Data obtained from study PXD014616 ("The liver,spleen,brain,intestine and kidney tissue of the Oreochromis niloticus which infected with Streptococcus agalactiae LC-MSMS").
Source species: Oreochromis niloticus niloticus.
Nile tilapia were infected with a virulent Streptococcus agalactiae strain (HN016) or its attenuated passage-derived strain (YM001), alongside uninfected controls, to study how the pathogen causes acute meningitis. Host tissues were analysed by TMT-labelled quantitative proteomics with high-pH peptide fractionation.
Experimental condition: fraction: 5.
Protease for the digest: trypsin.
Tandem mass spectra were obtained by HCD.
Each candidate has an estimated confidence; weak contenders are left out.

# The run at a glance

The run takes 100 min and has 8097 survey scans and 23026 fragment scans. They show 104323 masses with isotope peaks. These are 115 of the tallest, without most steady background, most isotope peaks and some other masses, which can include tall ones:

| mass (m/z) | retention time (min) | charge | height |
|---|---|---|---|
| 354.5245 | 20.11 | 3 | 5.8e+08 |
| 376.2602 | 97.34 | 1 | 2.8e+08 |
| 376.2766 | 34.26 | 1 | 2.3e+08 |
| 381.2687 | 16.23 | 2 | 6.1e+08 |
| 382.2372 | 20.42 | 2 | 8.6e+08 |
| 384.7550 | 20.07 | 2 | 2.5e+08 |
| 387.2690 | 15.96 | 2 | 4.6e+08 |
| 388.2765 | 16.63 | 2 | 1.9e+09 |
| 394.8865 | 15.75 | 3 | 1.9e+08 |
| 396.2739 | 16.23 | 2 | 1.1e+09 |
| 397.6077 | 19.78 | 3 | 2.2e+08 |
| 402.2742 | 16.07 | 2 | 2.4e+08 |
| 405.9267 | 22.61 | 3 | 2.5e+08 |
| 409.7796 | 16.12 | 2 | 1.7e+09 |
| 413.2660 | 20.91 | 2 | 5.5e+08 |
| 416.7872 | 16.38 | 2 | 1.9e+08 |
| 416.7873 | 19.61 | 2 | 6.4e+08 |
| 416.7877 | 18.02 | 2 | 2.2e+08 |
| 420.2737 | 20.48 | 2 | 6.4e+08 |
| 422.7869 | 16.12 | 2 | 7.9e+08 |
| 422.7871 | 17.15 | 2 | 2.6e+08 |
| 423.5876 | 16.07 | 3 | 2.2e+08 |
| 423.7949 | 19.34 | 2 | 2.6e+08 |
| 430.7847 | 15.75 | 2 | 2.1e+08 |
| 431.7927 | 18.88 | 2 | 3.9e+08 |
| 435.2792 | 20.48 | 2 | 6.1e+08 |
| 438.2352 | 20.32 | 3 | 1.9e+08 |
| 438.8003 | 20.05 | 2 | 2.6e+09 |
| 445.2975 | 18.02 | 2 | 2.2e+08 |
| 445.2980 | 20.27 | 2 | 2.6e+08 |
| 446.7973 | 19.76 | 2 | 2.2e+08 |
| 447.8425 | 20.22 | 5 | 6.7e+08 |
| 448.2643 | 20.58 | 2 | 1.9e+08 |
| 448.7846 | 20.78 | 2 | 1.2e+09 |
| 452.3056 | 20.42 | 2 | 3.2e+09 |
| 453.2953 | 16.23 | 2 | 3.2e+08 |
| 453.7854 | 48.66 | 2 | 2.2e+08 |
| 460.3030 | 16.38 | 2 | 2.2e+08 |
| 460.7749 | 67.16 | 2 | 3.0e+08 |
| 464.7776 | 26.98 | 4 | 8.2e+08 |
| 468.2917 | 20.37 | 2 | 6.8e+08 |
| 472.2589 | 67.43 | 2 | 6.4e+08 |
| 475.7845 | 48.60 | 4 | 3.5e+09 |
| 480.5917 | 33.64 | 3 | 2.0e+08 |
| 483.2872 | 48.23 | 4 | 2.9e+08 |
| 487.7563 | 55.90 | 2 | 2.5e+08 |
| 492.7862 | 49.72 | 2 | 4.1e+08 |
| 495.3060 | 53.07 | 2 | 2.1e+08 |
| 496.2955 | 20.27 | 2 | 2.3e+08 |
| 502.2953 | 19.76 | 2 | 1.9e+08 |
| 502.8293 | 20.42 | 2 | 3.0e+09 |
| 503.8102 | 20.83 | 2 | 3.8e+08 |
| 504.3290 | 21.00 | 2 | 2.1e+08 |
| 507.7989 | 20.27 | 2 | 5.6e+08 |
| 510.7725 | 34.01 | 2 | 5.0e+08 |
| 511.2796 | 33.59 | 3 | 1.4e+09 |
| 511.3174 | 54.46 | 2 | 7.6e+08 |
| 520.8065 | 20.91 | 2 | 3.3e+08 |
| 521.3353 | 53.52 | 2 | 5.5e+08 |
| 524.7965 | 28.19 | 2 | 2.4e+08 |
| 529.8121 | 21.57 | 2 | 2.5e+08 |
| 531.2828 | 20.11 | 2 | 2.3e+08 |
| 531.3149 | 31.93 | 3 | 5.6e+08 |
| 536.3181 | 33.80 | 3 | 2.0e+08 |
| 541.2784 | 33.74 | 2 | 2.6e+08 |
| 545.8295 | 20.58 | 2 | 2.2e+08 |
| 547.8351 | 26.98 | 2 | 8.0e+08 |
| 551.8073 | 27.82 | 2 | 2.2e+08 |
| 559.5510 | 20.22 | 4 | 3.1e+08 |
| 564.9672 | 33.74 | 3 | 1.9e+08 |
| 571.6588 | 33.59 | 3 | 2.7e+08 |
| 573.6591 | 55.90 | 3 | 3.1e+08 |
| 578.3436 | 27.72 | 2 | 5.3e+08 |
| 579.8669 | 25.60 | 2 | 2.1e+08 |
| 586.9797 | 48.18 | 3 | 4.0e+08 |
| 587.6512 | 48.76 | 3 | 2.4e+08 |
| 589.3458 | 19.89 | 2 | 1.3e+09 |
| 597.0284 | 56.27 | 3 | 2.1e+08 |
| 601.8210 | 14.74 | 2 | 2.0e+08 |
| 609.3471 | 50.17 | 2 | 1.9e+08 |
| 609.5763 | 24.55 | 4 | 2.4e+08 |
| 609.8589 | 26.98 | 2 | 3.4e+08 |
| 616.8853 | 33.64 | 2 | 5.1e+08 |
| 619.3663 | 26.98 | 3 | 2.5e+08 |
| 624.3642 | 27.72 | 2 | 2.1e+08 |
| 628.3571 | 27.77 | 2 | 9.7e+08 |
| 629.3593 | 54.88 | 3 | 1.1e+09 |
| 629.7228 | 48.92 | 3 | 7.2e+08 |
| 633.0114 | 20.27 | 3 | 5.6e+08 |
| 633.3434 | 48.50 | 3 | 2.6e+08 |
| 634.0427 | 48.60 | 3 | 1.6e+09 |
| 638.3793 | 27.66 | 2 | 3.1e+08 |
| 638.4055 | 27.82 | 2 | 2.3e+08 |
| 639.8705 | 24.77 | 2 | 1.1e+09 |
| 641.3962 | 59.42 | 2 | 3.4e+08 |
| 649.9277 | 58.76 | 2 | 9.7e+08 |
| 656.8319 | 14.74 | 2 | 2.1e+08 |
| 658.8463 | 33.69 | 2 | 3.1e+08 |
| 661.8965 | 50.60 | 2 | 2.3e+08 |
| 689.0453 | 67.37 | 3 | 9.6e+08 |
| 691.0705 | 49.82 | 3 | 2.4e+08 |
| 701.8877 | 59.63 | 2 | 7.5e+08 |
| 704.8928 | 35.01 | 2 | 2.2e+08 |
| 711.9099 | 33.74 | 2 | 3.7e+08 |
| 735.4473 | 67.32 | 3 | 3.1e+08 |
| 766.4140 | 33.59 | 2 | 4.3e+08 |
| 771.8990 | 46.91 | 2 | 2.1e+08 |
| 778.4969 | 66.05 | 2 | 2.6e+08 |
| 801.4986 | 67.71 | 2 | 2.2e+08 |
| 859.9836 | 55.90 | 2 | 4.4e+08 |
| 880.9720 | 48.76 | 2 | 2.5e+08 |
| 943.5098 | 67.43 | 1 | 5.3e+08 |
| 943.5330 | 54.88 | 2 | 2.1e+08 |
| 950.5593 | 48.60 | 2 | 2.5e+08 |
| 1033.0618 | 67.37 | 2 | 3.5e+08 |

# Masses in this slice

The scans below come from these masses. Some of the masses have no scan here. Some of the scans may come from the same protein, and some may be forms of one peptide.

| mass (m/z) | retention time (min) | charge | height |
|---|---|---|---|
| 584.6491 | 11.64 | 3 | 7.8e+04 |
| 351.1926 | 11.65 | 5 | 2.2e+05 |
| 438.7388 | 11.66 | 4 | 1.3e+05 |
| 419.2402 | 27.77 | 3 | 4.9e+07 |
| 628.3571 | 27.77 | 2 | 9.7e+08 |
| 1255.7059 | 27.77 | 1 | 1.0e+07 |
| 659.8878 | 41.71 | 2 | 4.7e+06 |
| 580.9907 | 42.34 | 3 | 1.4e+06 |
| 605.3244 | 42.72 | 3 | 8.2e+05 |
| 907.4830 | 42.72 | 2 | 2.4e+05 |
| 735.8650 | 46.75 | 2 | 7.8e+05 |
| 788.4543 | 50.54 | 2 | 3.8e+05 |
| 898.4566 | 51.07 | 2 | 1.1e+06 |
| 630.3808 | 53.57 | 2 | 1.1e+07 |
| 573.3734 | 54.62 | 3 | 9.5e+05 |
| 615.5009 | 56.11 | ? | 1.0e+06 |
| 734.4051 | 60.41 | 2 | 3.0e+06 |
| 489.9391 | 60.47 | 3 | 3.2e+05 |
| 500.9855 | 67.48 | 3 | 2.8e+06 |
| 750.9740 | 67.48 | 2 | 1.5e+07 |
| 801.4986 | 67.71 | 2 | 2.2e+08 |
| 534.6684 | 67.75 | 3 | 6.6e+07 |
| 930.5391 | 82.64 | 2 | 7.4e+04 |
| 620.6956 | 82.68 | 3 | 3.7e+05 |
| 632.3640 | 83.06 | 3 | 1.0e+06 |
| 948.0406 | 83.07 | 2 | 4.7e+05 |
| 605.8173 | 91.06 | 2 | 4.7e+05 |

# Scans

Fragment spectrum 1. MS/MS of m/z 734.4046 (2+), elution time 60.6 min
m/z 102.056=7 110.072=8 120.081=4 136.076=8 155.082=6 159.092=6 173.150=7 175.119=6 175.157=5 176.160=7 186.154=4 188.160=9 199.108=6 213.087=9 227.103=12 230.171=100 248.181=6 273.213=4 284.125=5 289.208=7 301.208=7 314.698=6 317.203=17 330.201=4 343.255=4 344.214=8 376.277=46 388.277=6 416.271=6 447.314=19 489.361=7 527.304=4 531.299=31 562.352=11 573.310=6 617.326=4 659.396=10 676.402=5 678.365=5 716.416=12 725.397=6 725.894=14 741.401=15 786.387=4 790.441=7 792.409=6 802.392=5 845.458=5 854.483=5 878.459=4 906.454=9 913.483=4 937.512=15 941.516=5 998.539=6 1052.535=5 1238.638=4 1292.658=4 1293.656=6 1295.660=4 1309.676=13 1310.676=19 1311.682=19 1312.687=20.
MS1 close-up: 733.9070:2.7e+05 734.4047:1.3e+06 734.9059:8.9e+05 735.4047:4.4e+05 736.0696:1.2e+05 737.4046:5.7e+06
Putative peptide: [TMT6plex]-SVDFNNWK[TMT6plex]
Certainty: 0.99
From: Prostaglandin E synthase 3 (ptges3a, A0A669BNT0)
Matched peaks: 376.277: y1, 562.352: y2, 676.402: y3, 790.441: y4, 937.512: y5, 1052.535: y6, 317.203: b1, 416.271: b2, 531.299: b3, 678.365: b4, 792.409: b5, 906.454: b6, 289.208: a1, 388.277: a2, 878.459: a6, 725.397: prec-H2O++, 725.894: prec-NH3++, 120.081: F immonium, 159.092: W immonium, 230.171: cleaved tag

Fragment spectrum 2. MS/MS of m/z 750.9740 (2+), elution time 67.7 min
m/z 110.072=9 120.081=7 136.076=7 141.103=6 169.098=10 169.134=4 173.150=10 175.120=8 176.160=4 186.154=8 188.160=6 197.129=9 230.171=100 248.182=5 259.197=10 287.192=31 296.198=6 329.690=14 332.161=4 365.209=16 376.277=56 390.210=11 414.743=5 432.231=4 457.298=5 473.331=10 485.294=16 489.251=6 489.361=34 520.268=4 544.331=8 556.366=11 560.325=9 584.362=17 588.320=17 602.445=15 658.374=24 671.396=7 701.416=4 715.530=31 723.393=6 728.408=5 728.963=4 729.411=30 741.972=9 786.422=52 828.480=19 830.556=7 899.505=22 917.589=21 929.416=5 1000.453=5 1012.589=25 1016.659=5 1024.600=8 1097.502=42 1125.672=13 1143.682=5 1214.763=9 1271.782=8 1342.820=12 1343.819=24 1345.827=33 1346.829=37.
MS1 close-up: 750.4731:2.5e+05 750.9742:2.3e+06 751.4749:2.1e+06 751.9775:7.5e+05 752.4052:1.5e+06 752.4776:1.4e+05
Putative peptide: [TMT6plex]-GPTVSDLILK[TMT6plex]
Certainty: 0.99
From: Si:ch211-103n10.5 (A0A669DER9)
Matched peaks: 376.277: y1, 489.361: y2, 602.445: y3, 715.530: y4, 830.556: y5, 917.589: y6, 1016.659: y7, 1214.763: y9, 287.192: b1, 485.294: b3, 584.362: b4, 671.396: b5, 786.422: b6, 899.505: b7, 1012.589: b8, 1125.672: b9, 259.197: a1, 457.298: a3, 556.366: a4, 741.972: prec-H2O++, 230.171: cleaved tag

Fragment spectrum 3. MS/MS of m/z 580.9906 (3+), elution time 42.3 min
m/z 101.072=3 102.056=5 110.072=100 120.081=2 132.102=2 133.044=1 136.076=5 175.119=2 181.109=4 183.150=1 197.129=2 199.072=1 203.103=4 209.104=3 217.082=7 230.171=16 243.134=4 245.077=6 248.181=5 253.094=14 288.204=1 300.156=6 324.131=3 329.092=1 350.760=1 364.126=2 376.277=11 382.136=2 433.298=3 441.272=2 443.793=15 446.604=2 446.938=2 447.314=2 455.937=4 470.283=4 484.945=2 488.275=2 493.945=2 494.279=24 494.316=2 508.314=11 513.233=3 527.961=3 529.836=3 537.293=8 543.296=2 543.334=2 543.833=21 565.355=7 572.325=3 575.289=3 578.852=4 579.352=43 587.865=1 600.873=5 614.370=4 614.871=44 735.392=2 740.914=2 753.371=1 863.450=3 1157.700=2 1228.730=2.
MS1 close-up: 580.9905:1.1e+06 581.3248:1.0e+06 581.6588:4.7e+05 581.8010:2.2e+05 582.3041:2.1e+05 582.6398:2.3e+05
Putative peptide: [TMT6plex]-LK[TMT6plex]ADEAAAHDEL
Certainty: 0.99
From: peptidylprolyl isomerase (FKBP9, A0A669BSE7)
Matched peaks: 132.102: y1, 513.233: y4, 350.760: b2++, 443.793: b4++, 508.314: b5++, 543.833: b6++, 1157.700: b7, 579.352: b7++, 1228.730: b8, 614.871: b8++, 740.914: b10++, 243.134: y2-H2O, 181.109: int. AH-CO, 209.104: int. AH, 217.082: int. DE-CO, 245.077: int. DE, 253.094: int. HD, 324.131: int. AHD, 364.126: int. HDE-H2O, 382.136: int. HDE, 102.056: E immonium, 110.072: H immonium, 230.171: cleaved tag

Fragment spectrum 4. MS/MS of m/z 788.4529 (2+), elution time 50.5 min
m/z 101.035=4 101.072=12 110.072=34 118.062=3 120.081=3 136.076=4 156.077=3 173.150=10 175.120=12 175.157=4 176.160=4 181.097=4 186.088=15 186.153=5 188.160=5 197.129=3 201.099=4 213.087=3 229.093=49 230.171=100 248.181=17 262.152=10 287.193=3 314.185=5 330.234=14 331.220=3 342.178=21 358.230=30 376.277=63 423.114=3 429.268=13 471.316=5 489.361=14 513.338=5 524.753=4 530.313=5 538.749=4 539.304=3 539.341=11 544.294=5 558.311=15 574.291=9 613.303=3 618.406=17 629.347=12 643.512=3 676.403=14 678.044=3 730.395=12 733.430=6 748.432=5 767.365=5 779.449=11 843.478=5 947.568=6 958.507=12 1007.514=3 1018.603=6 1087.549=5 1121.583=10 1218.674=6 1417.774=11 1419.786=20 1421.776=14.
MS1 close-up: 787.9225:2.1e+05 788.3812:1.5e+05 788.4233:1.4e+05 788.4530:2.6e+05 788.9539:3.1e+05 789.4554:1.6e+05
Putative peptide: [TMT6plex]-QAEATIDELK[TMT6plex]
Certainty: 0.99
From: Dynactin subunit 1 (DCTN1, I3KVE5)
Matched peaks: 376.277: y1, 489.361: y2, 618.406: y3, 733.430: y4, 947.568: y6, 1018.603: y7, 1218.674: y9, 358.230: b1, 429.268: b2, 558.311: b3, 629.347: b4, 730.395: b5, 843.478: b6, 958.507: b7, 1087.549: b8, 330.234: a1, 530.313: a3, 779.449: prec-H2O++, 101.072: Q immonium, 230.171: cleaved tag

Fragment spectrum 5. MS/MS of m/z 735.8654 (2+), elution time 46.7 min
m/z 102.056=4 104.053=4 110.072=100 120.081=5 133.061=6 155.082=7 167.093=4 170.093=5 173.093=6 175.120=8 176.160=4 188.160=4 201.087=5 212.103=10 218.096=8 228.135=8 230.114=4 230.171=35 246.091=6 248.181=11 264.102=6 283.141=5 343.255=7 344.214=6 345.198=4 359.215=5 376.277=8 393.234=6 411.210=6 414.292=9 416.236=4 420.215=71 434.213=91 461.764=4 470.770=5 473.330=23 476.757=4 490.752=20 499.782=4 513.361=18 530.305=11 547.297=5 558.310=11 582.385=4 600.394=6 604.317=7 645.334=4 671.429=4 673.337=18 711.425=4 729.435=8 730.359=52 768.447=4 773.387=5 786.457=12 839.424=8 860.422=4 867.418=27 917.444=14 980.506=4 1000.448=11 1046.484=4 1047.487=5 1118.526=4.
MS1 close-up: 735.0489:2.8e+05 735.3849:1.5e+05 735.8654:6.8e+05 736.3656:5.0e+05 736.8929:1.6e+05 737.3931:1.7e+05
Putative peptide: [TMT6plex]-NVDDGHIINMN
Certainty: 0.99
From: Dehydrogenase/reductase SDR family member 11 (LOC100695275, I3K635)
Matched peaks: 133.061: y1, 264.102: y2, 604.317: y5, 344.214: b1, 558.310: b3, 673.337: b4, 730.359: b5, 867.418: b6, 434.213: b6++, 980.506: b7, 490.752: b7++, 547.297: b8++, 246.091: y2-H2O, 839.424: a6, 228.135: int. IN, 104.053: M immonium, 110.072: H immonium, 230.171: cleaved tag

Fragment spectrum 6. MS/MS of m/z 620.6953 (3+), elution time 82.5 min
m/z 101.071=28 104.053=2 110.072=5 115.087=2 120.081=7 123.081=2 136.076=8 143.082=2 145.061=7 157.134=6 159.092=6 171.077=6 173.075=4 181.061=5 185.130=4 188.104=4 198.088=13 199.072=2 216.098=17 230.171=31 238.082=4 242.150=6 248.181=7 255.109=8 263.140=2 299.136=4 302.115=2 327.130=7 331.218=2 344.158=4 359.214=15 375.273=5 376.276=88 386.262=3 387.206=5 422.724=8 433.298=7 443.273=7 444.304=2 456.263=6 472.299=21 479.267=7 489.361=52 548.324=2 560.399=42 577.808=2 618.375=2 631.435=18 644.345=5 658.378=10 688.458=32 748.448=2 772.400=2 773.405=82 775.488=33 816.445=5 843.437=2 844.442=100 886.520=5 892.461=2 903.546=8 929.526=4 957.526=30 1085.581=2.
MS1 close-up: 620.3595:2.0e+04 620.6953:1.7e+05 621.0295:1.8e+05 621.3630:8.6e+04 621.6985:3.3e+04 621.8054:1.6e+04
Putative peptide: [TMT6plex]-EIWDAIQSGAALK[TMT6plex]
Certainty: 0.99
From: Ubiquitin-like modifier-activating enzyme ATG7 (ATG7, A0A669EV06)
Matched peaks: 376.276: y1, 489.361: y2, 560.399: y3, 631.435: y4, 688.458: y5, 775.488: y6, 903.546: y7, 359.214: b1, 472.299: b2, 658.378: b3, 773.405: b4, 844.442: b5, 957.526: b6, 1085.581: b7, 886.520: y7-NH3, 443.273: y7-H2O++, 331.218: a1, 444.304: a2, 816.445: a5, 929.526: a6, 115.087: int. AA-CO, 143.082: int. AA, 145.061: int. SG, 157.134: int. AI-CO, 185.130: int. AI, 188.104: int. QS-CO, 198.088: int. QS-H2O, 216.098: int. QS, 242.150: int. IQ, 302.115: int. WD, 344.158: int. QSGA, 101.071: Q immonium, 159.092: W immonium, 230.171: cleaved tag

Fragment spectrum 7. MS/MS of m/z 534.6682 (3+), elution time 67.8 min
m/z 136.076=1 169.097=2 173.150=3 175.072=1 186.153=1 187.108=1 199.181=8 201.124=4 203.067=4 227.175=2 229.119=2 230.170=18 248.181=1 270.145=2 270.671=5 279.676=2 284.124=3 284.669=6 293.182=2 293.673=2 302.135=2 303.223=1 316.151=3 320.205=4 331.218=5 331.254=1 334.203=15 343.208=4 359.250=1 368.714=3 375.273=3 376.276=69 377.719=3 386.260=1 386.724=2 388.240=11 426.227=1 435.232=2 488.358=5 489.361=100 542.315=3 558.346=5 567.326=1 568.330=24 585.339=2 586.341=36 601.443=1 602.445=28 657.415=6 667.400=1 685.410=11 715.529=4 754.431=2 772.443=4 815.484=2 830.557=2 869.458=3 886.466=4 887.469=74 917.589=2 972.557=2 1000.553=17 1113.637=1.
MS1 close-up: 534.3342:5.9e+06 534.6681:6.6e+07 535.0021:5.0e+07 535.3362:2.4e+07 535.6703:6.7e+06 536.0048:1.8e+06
Relative to scan 2, the neutral mass is about 101.05 Da heavier. The peaks in common include scan 2's y1, y2, y3, y4, y5 and y6. Moved by the same mass: scan 2's b1 to 388.240 (b2 here), b3 to 586.341 (b4 here), b4 to 685.410 (b5 here), b5 to 772.443 (b6 here), b6 to 887.469 (b7 here).
Putative peptide: [TMT6plex]-TGPTVSDLILK[TMT6plex]
Certainty: 0.99
From: Si:ch211-103n10.5 (A0A669DER9)
Matched peaks: 376.276: y1, 489.361: y2, 602.445: y3, 715.529: y4, 830.557: y5, 917.589: y6, 331.218: b1, 388.240: b2, 586.341: b4, 685.410: b5, 772.443: b6, 887.469: b7, 1000.553: b8, 1113.637: b9, 359.250: y1-NH3, 568.330: b4-H2O, 667.400: b5-H2O, 754.431: b6-H2O, 869.458: b7-H2O, 303.223: a1, 558.346: a4, 657.415: a5, 972.557: a8, 169.097: int. VS-H2O, 175.072: int. SD-CO, 187.108: int. VS, 199.181: int. LI-CO, 201.124: int. TV, 203.067: int. SD, 227.175: int. LI, 229.119: int. DL, 284.124: int. VSD-H2O, 302.135: int. VSD, 316.151: int. SDL, 230.170: cleaved tag

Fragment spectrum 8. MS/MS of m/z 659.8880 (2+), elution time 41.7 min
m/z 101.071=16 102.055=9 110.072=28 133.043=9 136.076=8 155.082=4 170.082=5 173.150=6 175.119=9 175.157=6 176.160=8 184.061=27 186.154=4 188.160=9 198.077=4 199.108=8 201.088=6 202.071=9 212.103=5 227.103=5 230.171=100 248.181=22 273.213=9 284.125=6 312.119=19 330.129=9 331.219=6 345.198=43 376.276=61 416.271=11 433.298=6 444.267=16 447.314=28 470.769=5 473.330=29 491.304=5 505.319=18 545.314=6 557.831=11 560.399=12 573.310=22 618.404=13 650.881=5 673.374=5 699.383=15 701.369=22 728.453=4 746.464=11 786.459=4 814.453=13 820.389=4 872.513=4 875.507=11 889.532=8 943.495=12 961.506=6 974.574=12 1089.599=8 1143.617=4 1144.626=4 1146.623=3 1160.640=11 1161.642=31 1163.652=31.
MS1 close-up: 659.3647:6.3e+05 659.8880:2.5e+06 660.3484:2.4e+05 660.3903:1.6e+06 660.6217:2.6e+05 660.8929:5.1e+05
Putative peptide: [TMT6plex]-DVEQLEK[TMT6plex]
Certainty: 0.90
Alternative assignments: [TMT6plex]-DVEQIEK[TMT6plex] - 0.05
I/L variants: identical fragment masses.
From: Ubiquitin-like modifier-activating enzyme ATG7 (ATG7, A0A669EV06)
Matched peaks under the best match: 376.276: y1, 505.319: y2, 618.404: y3, 746.464: y4, 875.507: y5, 974.574: y6, 345.198: b1, 444.267: b2, 573.310: b3, 701.369: b4, 814.453: b5, 943.495: b6, 728.453: y4-H2O, 416.271: a2, 545.314: a3, 673.374: a4, 786.459: a5, 650.881: prec-H2O++, 101.071: Q immonium, 102.055: E immonium, 230.171: cleaved tag

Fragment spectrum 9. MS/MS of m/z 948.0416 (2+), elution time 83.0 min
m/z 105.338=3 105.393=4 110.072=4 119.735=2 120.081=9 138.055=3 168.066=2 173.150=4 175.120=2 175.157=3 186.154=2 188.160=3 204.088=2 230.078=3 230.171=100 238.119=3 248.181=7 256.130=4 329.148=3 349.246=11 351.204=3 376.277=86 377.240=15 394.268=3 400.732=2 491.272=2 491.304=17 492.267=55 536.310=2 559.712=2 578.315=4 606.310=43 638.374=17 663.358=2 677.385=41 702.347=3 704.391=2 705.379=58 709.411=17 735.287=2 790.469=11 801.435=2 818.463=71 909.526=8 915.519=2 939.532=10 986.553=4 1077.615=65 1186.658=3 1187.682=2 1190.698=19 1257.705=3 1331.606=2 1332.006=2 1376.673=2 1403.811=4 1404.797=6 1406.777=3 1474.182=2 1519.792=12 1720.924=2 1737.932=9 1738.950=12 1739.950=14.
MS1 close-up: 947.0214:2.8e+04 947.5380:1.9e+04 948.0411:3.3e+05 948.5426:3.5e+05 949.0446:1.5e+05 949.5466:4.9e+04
Putative peptide: [TMT6plex]-FDNVLPASLAFDK[TMT6plex]
Certainty: 0.99
From: Ubiquitin-like modifier-activating enzyme ATG7 (ATG7, A0A669EV06)
Matched peaks: 376.277: y1, 491.304: y2, 638.374: y3, 709.411: y4, 909.526: y6, 1077.615: y8, 1190.698: y9, 1403.811: y11, 377.240: b1, 492.267: b2, 606.310: b3, 705.379: b4, 818.463: b5, 915.519: b6, 986.553: b7, 1257.705: b10, 1519.792: b12, 801.435: b5-NH3, 349.246: a1, 578.315: a3, 677.385: a4, 790.469: a5, 939.532: prec-NH3++, 230.078: int. DN, 238.119: int. PAS-H2O, 256.130: int. PAS, 329.148: int. DNV, 120.081: F immonium, 230.171: cleaved tag

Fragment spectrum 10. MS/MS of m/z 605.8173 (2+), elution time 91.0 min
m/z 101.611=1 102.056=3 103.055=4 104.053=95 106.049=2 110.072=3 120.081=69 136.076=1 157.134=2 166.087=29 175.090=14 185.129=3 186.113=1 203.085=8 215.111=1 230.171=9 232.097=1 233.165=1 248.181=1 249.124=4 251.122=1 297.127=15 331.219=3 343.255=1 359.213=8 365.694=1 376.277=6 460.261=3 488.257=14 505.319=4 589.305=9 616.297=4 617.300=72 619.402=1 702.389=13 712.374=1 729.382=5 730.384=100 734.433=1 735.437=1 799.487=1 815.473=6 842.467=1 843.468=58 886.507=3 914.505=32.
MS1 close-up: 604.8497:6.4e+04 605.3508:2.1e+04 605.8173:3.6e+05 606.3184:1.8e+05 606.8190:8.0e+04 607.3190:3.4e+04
Putative peptide: [TMT6plex]-EEEILAMF
Certainty: 0.99
From: a variant or close relative of Dehydrogenase/reductase SDR family member 11 (LOC100695275, I3K635)
Matched peaks: 166.087: y1, 297.127: y2, 359.213: b1, 488.257: b2, 617.300: b3, 730.384: b4, 843.468: b5, 914.505: b6, 712.374: b4-H2O, 331.219: a1, 460.261: a2, 589.305: a3, 702.389: a4, 815.473: a5, 886.507: a6, 157.134: int. LA-CO, 175.090: int. AM-CO, 185.129: int. LA, 203.085: int. AM, 102.056: E immonium, 104.053: M immonium, 120.081: F immonium, 230.171: cleaved tag

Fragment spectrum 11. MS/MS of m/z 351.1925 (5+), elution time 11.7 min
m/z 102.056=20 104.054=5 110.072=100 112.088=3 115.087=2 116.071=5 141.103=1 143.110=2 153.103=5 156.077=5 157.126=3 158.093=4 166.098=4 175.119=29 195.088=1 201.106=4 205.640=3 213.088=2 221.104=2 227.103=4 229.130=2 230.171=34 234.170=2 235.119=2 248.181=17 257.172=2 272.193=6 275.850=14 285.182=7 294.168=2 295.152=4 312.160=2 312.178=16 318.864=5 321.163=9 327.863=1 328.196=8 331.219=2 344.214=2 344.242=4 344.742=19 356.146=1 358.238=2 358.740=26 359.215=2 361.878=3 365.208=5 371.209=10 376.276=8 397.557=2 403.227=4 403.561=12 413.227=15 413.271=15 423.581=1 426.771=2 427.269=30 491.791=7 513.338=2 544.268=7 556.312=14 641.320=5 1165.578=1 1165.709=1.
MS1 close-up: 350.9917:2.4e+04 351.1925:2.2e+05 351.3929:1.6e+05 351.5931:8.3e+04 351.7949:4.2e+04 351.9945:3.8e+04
Putative peptide: [TMT6plex]-EK[TMT6plex]HEEPMTHR
Certainty: 0.99
From: PiggyBac transposable element-derived protein domain-containing protein (I3KZ30)
Matched peaks: 175.119: y1, 312.178: y2, 413.227: y3, 544.268: y4, 641.320: y5, 321.163: y5++, 359.215: b1, 358.740: b2++, 427.269: b3++, 285.182: b3+++, 491.791: b4++, 328.196: b4+++, 556.312: b5++, 371.209: b5+++, 403.561: b6+++, 158.093: y1-NH3, 294.168: y2-H2O, 295.152: y2-NH3, 312.160: y5-H2O++, 331.219: a1, 227.103: int. EP, 356.146: int. EEP, 102.056: E immonium, 104.054: M immonium, 110.072: H immonium, 112.088: R-NH3 immonium, 230.171: cleaved tag

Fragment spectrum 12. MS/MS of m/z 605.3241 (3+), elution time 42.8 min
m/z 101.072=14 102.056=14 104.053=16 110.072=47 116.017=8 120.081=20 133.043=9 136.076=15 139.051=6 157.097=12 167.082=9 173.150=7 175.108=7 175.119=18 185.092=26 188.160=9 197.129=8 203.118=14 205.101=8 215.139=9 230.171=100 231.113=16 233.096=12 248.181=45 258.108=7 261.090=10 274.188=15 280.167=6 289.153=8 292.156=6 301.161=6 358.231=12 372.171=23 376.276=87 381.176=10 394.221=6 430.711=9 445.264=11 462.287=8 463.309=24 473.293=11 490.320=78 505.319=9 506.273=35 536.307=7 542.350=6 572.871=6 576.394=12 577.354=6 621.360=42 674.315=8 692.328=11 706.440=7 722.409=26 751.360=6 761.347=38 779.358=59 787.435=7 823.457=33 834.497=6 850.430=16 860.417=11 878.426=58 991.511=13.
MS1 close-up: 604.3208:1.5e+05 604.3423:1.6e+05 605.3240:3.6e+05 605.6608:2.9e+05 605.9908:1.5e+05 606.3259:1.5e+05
Putative peptide: [TMT6plex]-QSC[Carbamidomethyl]SSVITTMNK[TMT6plex]
Certainty: 0.99
From: Dynactin subunit 1 (DCTN1, I3KVE5)
Matched peaks: 376.276: y1, 490.320: y2, 621.360: y3, 722.409: y4, 823.457: y5, 358.231: b1, 445.264: b2, 692.328: b4, 779.358: b5, 878.426: b6, 991.511: b7, 473.293: y2-NH3, 674.315: b4-H2O, 761.347: b5-H2O, 860.417: b6-H2O, 751.360: a5, 850.430: a6, 197.129: int. IT-H2O, 205.101: int. TM-CO, 215.139: int. IT, 233.096: int. TM, 101.072: Q immonium, 104.053: M immonium, 133.043: C(cam) immonium, 230.171: cleaved tag

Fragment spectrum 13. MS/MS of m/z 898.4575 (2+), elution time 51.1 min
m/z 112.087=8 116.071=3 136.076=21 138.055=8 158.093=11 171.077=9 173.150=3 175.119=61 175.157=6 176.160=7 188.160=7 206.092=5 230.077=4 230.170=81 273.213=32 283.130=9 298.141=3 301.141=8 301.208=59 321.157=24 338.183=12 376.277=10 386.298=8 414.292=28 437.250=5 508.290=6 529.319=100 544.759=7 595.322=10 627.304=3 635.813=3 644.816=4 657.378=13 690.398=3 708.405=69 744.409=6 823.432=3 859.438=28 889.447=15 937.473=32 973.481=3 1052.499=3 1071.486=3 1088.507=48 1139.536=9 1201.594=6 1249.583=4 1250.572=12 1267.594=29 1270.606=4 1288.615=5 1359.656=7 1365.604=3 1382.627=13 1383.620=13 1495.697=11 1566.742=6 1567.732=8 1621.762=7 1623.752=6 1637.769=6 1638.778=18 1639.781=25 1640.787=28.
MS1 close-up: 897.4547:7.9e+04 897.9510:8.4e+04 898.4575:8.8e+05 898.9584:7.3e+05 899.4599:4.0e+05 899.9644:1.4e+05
Putative peptide: [TMT6plex]-ALDQSDNDISAVYR
Certainty: 0.99
From: Cytokine-like nuclear factor N-PAC (GLYR1, A0A669F2J6)
Matched peaks: 175.119: y1, 338.183: y2, 437.250: y3, 508.290: y4, 595.322: y5, 708.405: y6, 823.432: y7, 937.473: y8, 1052.499: y9, 1139.536: y10, 1267.594: y11, 1382.627: y12, 1495.697: y13, 301.208: b1, 414.292: b2, 529.319: b3, 657.378: b4, 744.409: b5, 859.438: b6, 973.481: b7, 1088.507: b8, 1201.594: b9, 1288.615: b10, 1359.656: b11, 158.093: y1-NH3, 321.157: y2-NH3, 690.398: y6-H2O, 1249.583: y11-H2O, 1250.572: y11-NH3, 1365.604: y12-NH3, 1071.486: b8-NH3, 1270.606: b10-H2O, 273.213: a1, 386.298: a2, 889.447: prec-H2O++, 230.077: int. DN, 112.087: R-NH3 immonium, 136.076: Y immonium, 230.170: cleaved tag, 1383.620: y12 iso1

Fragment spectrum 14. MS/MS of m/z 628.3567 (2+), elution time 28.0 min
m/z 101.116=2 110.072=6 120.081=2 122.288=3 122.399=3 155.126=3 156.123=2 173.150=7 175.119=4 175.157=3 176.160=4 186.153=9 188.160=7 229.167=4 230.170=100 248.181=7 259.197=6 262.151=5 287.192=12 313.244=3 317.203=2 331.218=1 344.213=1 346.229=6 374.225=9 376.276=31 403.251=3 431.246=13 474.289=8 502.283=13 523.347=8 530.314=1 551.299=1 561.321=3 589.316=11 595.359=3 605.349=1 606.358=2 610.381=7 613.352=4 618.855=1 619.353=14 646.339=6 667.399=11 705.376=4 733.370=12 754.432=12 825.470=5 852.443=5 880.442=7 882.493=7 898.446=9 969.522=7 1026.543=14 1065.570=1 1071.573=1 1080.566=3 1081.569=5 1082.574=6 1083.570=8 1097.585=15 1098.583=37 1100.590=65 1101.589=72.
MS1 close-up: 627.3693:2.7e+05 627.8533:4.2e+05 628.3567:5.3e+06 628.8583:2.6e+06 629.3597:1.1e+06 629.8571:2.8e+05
Putative peptide: [TMT6plex]-GSGASGSFK[TMT6plex]
Certainty: 0.99
From: Si:ch211-103n10.5 (A0A669DER9)
Matched peaks: 376.276: y1, 523.347: y2, 610.381: y3, 667.399: y4, 754.432: y5, 825.470: y6, 882.493: y7, 969.522: y8, 287.192: b1, 374.225: b2, 431.246: b3, 502.283: b4, 589.316: b5, 646.339: b6, 733.370: b7, 880.442: b8, 259.197: a1, 346.229: a2, 403.251: a3, 474.289: a4, 561.321: a5, 705.376: a7, 852.443: a8, 619.353: prec-H2O++, 120.081: F immonium, 230.170: cleaved tag

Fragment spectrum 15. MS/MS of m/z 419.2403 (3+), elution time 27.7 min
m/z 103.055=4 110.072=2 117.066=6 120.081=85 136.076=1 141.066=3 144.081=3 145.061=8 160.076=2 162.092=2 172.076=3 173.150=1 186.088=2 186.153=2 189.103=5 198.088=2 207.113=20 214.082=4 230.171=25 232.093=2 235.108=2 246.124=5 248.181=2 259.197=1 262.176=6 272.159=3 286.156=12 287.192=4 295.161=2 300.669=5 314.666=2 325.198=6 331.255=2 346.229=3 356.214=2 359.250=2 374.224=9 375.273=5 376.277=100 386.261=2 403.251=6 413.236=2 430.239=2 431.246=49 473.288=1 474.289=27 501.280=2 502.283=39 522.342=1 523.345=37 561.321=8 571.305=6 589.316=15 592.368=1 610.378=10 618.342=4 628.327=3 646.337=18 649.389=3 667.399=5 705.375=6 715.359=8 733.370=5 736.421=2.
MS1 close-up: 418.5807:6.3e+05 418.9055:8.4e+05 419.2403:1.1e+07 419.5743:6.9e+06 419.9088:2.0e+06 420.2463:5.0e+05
Same neutral mass as scan 14, in a different charge state and at about the same time. Recurring here: that scan's b4, b5, b6, b7, y1, y2, y3 and y4.
Putative peptide: [TMT6plex]-GSGASGSFK[TMT6plex]
Certainty: 0.99
From: Si:ch211-103n10.5 (A0A669DER9)
Matched peaks: 376.277: y1, 523.345: y2, 262.176: y2++, 610.378: y3, 667.399: y4, 413.236: y6++, 287.192: b1, 374.224: b2, 431.246: b3, 502.283: b4, 589.316: b5, 646.337: b6, 733.370: b7, 359.250: y1-NH3, 592.368: y3-H2O, 649.389: y4-H2O, 325.198: y4-H2O++, 736.421: y5-H2O, 356.214: b2-H2O, 571.305: b5-H2O, 628.327: b6-H2O, 715.359: b7-H2O, 259.197: a1, 346.229: a2, 403.251: a3, 474.289: a4, 561.321: a5, 618.342: a6, 705.375: a7, 117.066: int. SG-CO, 145.061: int. SG, 207.113: int. SF-CO, 214.082: int. SGS-H2O, 232.093: int. SGS, 235.108: int. SF, 120.081: F immonium, 230.171: cleaved tag

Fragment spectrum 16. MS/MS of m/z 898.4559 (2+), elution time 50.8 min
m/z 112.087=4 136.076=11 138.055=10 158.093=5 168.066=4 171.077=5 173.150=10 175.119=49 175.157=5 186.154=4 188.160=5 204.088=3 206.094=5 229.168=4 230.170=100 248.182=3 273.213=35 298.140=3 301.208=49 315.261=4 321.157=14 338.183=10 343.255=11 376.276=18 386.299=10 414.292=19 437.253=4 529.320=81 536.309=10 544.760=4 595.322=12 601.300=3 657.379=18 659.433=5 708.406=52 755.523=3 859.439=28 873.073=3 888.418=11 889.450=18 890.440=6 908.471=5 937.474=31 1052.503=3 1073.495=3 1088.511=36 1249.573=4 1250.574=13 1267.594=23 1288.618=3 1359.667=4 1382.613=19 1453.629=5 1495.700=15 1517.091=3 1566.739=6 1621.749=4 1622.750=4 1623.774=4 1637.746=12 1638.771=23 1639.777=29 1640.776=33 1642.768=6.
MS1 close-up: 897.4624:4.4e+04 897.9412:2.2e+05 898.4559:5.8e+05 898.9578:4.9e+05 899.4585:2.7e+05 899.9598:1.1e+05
Same precursor as scan 13 and at about the same time. Shared peaks include that scan's y3, y5, y6, y8, y9, y11, y12 and y13.
Putative peptide: [TMT6plex]-ALDQSDNDISAVYR
Certainty: 0.99
From: Cytokine-like nuclear factor N-PAC (GLYR1, A0A669F2J6)
Matched peaks: 175.119: y1, 338.183: y2, 437.253: y3, 595.322: y5, 708.406: y6, 937.474: y8, 1052.503: y9, 1267.594: y11, 1382.613: y12, 1495.700: y13, 301.208: b1, 414.292: b2, 529.320: b3, 657.379: b4, 859.439: b6, 1088.511: b8, 1288.618: b10, 1359.667: b11, 158.093: y1-NH3, 321.157: y2-NH3, 1249.573: y11-H2O, 1250.574: y11-NH3, 273.213: a1, 386.299: a2, 889.450: prec-H2O++, 112.087: R-NH3 immonium, 136.076: Y immonium, 230.170: cleaved tag

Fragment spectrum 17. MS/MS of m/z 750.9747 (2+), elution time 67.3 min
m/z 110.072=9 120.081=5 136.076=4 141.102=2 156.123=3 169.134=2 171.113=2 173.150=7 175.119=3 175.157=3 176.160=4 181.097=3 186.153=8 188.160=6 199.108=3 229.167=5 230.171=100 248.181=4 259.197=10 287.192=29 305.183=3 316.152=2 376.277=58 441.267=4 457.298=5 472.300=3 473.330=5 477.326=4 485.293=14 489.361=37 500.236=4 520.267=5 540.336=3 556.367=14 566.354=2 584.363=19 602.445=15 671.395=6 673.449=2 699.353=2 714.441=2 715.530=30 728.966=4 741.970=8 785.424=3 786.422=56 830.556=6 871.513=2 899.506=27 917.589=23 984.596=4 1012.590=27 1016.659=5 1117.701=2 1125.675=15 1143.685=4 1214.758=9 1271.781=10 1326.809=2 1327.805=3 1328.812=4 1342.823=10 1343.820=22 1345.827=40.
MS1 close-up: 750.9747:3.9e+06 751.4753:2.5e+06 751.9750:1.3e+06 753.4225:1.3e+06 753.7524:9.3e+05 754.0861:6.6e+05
Same precursor as scan 2 and at about the same time. Recurring here: scan 2's y1, y2, y3, y4, y5, y6, y7 and y9.
Putative peptide: [TMT6plex]-GPTVSDLILK[TMT6plex]
Certainty: 0.99
From: Si:ch211-103n10.5 (A0A669DER9)
Matched peaks: 376.277: y1, 489.361: y2, 602.445: y3, 715.530: y4, 830.556: y5, 917.589: y6, 1016.659: y7, 1117.701: y8, 1214.758: y9, 287.192: b1, 485.293: b3, 584.363: b4, 671.395: b5, 786.422: b6, 899.506: b7, 1012.590: b8, 1125.675: b9, 566.354: b4-H2O, 259.197: a1, 457.298: a3, 556.367: a4, 871.513: a7, 984.596: a8, 741.970: prec-H2O++, 171.113: int. PT-CO, 181.097: int. PT-H2O, 199.108: int. PT, 316.152: int. SDL, 500.236: int. PTVSD, 230.171: cleaved tag

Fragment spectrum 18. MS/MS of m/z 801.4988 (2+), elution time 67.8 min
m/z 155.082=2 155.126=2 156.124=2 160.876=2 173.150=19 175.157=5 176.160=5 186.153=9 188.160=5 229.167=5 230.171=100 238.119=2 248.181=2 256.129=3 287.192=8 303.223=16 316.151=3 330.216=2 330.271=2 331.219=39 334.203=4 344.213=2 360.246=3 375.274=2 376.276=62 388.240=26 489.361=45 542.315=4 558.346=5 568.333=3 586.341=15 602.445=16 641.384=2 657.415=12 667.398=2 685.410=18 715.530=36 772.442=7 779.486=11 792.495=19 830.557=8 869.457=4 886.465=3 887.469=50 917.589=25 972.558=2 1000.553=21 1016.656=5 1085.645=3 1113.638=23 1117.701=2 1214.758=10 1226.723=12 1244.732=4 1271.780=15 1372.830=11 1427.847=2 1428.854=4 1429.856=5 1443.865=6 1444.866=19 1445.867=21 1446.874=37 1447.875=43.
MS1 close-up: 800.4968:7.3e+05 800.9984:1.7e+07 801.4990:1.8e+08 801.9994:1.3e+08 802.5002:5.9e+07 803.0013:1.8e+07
The same neutral mass as scan 7, in a different charge state and at about the same time. The peaks in common include scan 7's b8, b9, y1, y2, y3, y4, y5 and y6.
Putative peptide: [TMT6plex]-TGPTVSDLILK[TMT6plex]
Certainty: 0.99
From: Si:ch211-103n10.5 (A0A669DER9)
Matched peaks: 376.276: y1, 489.361: y2, 602.445: y3, 715.530: y4, 830.557: y5, 917.589: y6, 1016.656: y7, 1117.701: y8, 1214.758: y9, 1271.780: y10, 331.219: b1, 388.240: b2, 586.341: b4, 685.410: b5, 772.442: b6, 887.469: b7, 1000.553: b8, 1113.638: b9, 1226.723: b10, 568.333: b4-H2O, 667.398: b5-H2O, 869.457: b7-H2O, 303.223: a1, 360.246: a2, 558.346: a4, 657.415: a5, 972.558: a8, 1085.645: a9, 792.495: prec-H2O++, 155.082: int. GP, 238.119: int. GPT-H2O, 256.129: int. GPT, 316.151: int. SDL, 230.171: cleaved tag

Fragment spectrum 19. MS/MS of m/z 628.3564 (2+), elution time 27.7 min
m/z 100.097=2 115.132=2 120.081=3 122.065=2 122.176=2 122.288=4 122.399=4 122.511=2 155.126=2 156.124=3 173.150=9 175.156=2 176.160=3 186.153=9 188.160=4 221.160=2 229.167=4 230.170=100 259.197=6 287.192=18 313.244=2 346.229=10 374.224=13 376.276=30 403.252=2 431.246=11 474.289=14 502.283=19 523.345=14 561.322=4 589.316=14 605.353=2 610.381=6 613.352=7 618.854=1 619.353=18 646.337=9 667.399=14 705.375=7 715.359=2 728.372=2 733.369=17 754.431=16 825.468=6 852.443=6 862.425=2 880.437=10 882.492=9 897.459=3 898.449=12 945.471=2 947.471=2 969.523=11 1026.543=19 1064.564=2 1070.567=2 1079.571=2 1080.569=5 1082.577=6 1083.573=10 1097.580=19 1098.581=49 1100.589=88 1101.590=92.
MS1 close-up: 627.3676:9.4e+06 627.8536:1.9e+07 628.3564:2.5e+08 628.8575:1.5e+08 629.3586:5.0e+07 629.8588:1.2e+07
The same precursor as scan 14 and at about the same time. Shared peaks include scan 14's y1, y2, y3, y4, y5, y6, y7 and y8.
Putative peptide: [TMT6plex]-GSGASGSFK[TMT6plex]
Certainty: 0.99
From: Si:ch211-103n10.5 (A0A669DER9)
Matched peaks: 376.276: y1, 523.345: y2, 610.381: y3, 667.399: y4, 754.431: y5, 825.468: y6, 882.492: y7, 969.523: y8, 287.192: b1, 374.224: b2, 431.246: b3, 502.283: b4, 589.316: b5, 646.337: b6, 733.369: b7, 880.437: b8, 715.359: b7-H2O, 862.425: b8-H2O, 259.197: a1, 346.229: a2, 403.252: a3, 474.289: a4, 561.322: a5, 705.375: a7, 852.443: a8, 619.353: prec-H2O++, 120.081: F immonium, 230.170: cleaved tag

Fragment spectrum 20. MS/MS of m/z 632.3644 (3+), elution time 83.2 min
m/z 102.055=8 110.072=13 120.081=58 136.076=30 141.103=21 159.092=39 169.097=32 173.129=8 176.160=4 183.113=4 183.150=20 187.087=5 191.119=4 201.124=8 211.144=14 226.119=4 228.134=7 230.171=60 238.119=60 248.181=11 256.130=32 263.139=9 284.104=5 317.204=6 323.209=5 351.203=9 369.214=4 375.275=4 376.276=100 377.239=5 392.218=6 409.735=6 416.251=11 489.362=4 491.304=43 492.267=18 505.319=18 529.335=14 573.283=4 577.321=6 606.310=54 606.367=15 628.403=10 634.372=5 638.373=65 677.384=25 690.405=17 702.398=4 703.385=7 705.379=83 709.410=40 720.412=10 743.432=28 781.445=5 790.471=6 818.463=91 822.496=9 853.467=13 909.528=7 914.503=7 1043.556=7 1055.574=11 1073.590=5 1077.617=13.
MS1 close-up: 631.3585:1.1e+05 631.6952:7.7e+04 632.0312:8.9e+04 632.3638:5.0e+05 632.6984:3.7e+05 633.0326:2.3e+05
The same neutral mass as scan 9, in a different charge state and at about the same time. Shared peaks include that scan's b4, b5, y1, y2, y3, y4, y6 and y8.
Putative peptide: [TMT6plex]-FDNVLPASLAFDK[TMT6plex]
Certainty: 0.99
From: Ubiquitin-like modifier-activating enzyme ATG7 (ATG7, A0A669EV06)
Matched peaks: 376.276: y1, 491.304: y2, 638.373: y3, 709.410: y4, 822.496: y5, 909.528: y6, 1077.617: y8, 377.239: b1, 492.267: b2, 606.310: b3, 705.379: b4, 818.463: b5, 1073.590: b8, 1055.574: b8-H2O, 677.384: a4, 790.471: a5, 141.103: int. PA-CO, 169.097: int. PA, 173.129: int. SL-CO, 183.113: int. SL-H2O, 183.150: int. LP-CO, 201.124: int. SL, 211.144: int. LP, 238.119: int. PAS-H2O, 256.130: int. PAS, 369.214: int. LPAS, 120.081: F immonium, 230.171: cleaved tag

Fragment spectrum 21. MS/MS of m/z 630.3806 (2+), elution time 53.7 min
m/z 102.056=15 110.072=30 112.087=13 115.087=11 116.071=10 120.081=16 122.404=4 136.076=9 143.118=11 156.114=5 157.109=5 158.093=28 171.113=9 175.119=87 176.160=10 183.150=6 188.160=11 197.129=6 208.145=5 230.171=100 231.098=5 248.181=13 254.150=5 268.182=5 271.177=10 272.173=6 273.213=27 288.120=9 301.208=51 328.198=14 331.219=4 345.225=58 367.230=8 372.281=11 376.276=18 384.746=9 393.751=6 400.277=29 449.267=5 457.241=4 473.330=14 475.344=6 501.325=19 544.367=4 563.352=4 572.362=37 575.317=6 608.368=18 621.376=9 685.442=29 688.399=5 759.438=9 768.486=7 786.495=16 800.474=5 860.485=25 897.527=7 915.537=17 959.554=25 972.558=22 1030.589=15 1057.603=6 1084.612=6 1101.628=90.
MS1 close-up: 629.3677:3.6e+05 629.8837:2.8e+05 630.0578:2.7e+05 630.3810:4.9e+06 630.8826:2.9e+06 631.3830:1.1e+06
Putative peptide: [TMT6plex]-AVTALTEGLR
Certainty: 0.95
From: Dehydrogenase/reductase SDR family member 11 (LOC100695275, I3K635)
Matched peaks: 175.119: y1, 345.225: y3, 575.317: y5, 688.399: y6, 759.438: y7, 860.485: y8, 959.554: y9, 301.208: b1, 400.277: b2, 501.325: b3, 572.362: b4, 685.442: b5, 786.495: b6, 915.537: b7, 972.558: b8, 157.109: y1-H2O, 158.093: y1-NH3, 271.177: y2-NH3, 328.198: y3-NH3, 457.241: y4-NH3, 768.486: b6-H2O, 897.527: b7-H2O, 273.213: a1, 372.281: a2, 473.330: a3, 544.367: a4, 621.376: prec-H2O++, 143.118: int. GL-CO, 171.113: int. GL, 231.098: int. TE, 288.120: int. TEG, 102.056: E immonium, 112.087: R-NH3 immonium, 230.171: cleaved tag

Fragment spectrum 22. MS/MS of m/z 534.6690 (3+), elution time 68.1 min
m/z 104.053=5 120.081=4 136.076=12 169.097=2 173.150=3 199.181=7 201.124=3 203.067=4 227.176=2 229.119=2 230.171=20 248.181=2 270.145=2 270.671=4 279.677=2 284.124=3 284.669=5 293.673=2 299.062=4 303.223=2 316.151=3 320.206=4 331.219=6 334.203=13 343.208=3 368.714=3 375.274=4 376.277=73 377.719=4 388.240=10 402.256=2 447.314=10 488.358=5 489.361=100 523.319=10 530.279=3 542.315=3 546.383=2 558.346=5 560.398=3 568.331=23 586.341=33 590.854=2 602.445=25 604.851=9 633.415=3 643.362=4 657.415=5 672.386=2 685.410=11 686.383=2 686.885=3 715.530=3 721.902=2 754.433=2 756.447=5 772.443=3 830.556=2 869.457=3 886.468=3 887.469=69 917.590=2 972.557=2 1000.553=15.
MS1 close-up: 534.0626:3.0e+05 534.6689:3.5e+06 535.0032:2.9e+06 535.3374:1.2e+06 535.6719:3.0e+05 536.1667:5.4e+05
Same neutral mass as scan 18, at another charge and at about the same time. Recurring here: scan 18's b7, b8, y1, y2, y3, y4, y5 and y6.
Putative peptide: [TMT6plex]-TGPTVSDLILK[TMT6plex]
Certainty: 0.99
From: Si:ch211-103n10.5 (A0A669DER9)
Matched peaks: 376.277: y1, 489.361: y2, 602.445: y3, 715.530: y4, 830.556: y5, 917.590: y6, 331.219: b1, 388.240: b2, 586.341: b4, 685.410: b5, 772.443: b6, 887.469: b7, 1000.553: b8, 568.331: b4-H2O, 754.433: b6-H2O, 869.457: b7-H2O, 303.223: a1, 558.346: a4, 657.415: a5, 972.557: a8, 199.181: int. LI-CO, 201.124: int. TV, 203.067: int. SD, 227.176: int. LI, 229.119: int. DL, 316.151: int. SDL, 230.171: cleaved tag

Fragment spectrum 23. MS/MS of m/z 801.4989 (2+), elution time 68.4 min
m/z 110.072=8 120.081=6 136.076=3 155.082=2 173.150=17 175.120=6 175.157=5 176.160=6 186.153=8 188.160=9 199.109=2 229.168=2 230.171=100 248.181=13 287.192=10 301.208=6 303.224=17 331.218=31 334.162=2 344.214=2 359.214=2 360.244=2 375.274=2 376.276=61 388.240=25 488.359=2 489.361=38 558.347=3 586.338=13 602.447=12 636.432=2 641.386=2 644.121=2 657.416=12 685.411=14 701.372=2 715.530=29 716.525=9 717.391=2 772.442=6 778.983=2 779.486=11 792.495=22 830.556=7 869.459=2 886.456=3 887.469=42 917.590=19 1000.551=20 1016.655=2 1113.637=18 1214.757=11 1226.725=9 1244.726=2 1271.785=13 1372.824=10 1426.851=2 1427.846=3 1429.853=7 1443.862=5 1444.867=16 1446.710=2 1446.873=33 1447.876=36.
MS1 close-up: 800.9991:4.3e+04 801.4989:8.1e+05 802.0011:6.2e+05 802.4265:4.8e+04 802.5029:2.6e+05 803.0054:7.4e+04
The same precursor as scan 18. Recurring here: scan 18's y2, y3, y4, y5, y6, y7, y9 and y10.
Putative peptide: [TMT6plex]-TGPTVSDLILK[TMT6plex]
Certainty: 0.99
From: Si:ch211-103n10.5 (A0A669DER9)
Matched peaks: 376.276: y1, 489.361: y2, 602.447: y3, 715.530: y4, 830.556: y5, 917.590: y6, 1016.655: y7, 1214.757: y9, 1271.785: y10, 331.218: b1, 388.240: b2, 586.338: b4, 685.411: b5, 772.442: b6, 887.469: b7, 1000.551: b8, 1113.637: b9, 1226.725: b10, 869.459: b7-H2O, 303.224: a1, 360.244: a2, 558.347: a4, 657.416: a5, 792.495: prec-H2O++, 155.082: int. GP, 199.109: int. PT, 230.171: cleaved tag

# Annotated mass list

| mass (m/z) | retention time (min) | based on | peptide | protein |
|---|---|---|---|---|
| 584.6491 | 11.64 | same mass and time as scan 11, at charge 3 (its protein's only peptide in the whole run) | [TMT6plex]-EK[TMT6plex]HEEPMTHR | PiggyBac transposable element-derived protein domain-containing protein (I3KZ30) (rests on one peptide) |
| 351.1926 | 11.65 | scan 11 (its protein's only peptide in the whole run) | [TMT6plex]-EK[TMT6plex]HEEPMTHR | PiggyBac transposable element-derived protein domain-containing protein (I3KZ30) (rests on one peptide) |
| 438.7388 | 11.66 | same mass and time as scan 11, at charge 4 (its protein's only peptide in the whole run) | [TMT6plex]-EK[TMT6plex]HEEPMTHR | PiggyBac transposable element-derived protein domain-containing protein (I3KZ30) (rests on one peptide) |
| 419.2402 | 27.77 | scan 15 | [TMT6plex]-GSGASGSFK[TMT6plex] | Si:ch211-103n10.5 (A0A669DER9) |
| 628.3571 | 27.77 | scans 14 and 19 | [TMT6plex]-GSGASGSFK[TMT6plex] | Si:ch211-103n10.5 (A0A669DER9) |
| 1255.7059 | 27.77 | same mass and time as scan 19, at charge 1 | [TMT6plex]-GSGASGSFK[TMT6plex] | Si:ch211-103n10.5 (A0A669DER9) |
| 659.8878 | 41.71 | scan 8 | [TMT6plex]-DVEQLEK[TMT6plex] | ATG7 |
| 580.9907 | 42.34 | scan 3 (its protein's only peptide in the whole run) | [TMT6plex]-LK[TMT6plex]ADEAAAHDEL | FKBP9 (rests on one peptide) |
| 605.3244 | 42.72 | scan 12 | [TMT6plex]-QSC[Carbamidomethyl]SSVITTMNK[TMT6plex] | DCTN1 |
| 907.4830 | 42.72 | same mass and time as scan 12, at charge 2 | [TMT6plex]-QSC[Carbamidomethyl]SSVITTMNK[TMT6plex] | DCTN1 |
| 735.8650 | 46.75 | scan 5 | [TMT6plex]-NVDDGHIINMN | Dehydrogenase/reductase SDR family member 11 (I3K635) |
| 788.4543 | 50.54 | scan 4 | [TMT6plex]-QAEATIDELK[TMT6plex] | DCTN1 |
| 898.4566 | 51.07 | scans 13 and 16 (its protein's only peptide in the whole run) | [TMT6plex]-ALDQSDNDISAVYR | GLYR1 (rests on one peptide) |
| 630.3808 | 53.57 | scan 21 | [TMT6plex]-AVTALTEGLR | Dehydrogenase/reductase SDR family member 11 (I3K635) |
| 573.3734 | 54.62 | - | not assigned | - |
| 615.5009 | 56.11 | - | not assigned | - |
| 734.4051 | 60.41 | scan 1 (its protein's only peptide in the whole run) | [TMT6plex]-SVDFNNWK[TMT6plex] | ptges3a (rests on one peptide) |
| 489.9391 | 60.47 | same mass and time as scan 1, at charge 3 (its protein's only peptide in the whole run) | [TMT6plex]-SVDFNNWK[TMT6plex] | ptges3a (rests on one peptide) |
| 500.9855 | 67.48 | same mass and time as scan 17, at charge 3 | [TMT6plex]-GPTVSDLILK[TMT6plex] | Si:ch211-103n10.5 (A0A669DER9) |
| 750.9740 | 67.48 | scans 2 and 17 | [TMT6plex]-GPTVSDLILK[TMT6plex] | Si:ch211-103n10.5 (A0A669DER9) |
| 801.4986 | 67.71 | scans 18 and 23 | [TMT6plex]-TGPTVSDLILK[TMT6plex] | Si:ch211-103n10.5 (A0A669DER9) |
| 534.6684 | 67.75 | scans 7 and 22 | [TMT6plex]-TGPTVSDLILK[TMT6plex] | Si:ch211-103n10.5 (A0A669DER9) |
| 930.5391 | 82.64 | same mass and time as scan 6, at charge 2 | [TMT6plex]-EIWDAIQSGAALK[TMT6plex] | ATG7 |
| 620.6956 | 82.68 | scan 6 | [TMT6plex]-EIWDAIQSGAALK[TMT6plex] | ATG7 |
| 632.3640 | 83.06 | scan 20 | [TMT6plex]-FDNVLPASLAFDK[TMT6plex] | ATG7 |
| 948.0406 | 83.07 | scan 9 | [TMT6plex]-FDNVLPASLAFDK[TMT6plex] | ATG7 |
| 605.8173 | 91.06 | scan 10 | [TMT6plex]-EEEILAMF | a variant or close relative of Dehydrogenase/reductase SDR family member 11 (I3K635) |

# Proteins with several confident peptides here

- Scans 2, 7, 14, 15, 17, 18, 19, 22 and 23: 3 peptides of Si:ch211-103n10.5 (A0A669DER9). These scans cover residues 28-38 and 90-98 of its 106 residues.
- Scans 4 and 12: 2 peptides of Dynactin subunit 1 (DCTN1, I3KVE5). These scans cover residues 422-431 and 895-906 of its 1274 residues.
- Scans 5, 10 and 21: 3 peptides of Dehydrogenase/reductase SDR family member 11 (LOC100695275, I3K635) or of its close relatives.
- Scans 6, 8, 9 and 20: 3 peptides of Ubiquitin-like modifier-activating enzyme ATG7 (ATG7, A0A669EV06). These scans cover residues 150-162, 495-501 and 685-697 of its 755 residues.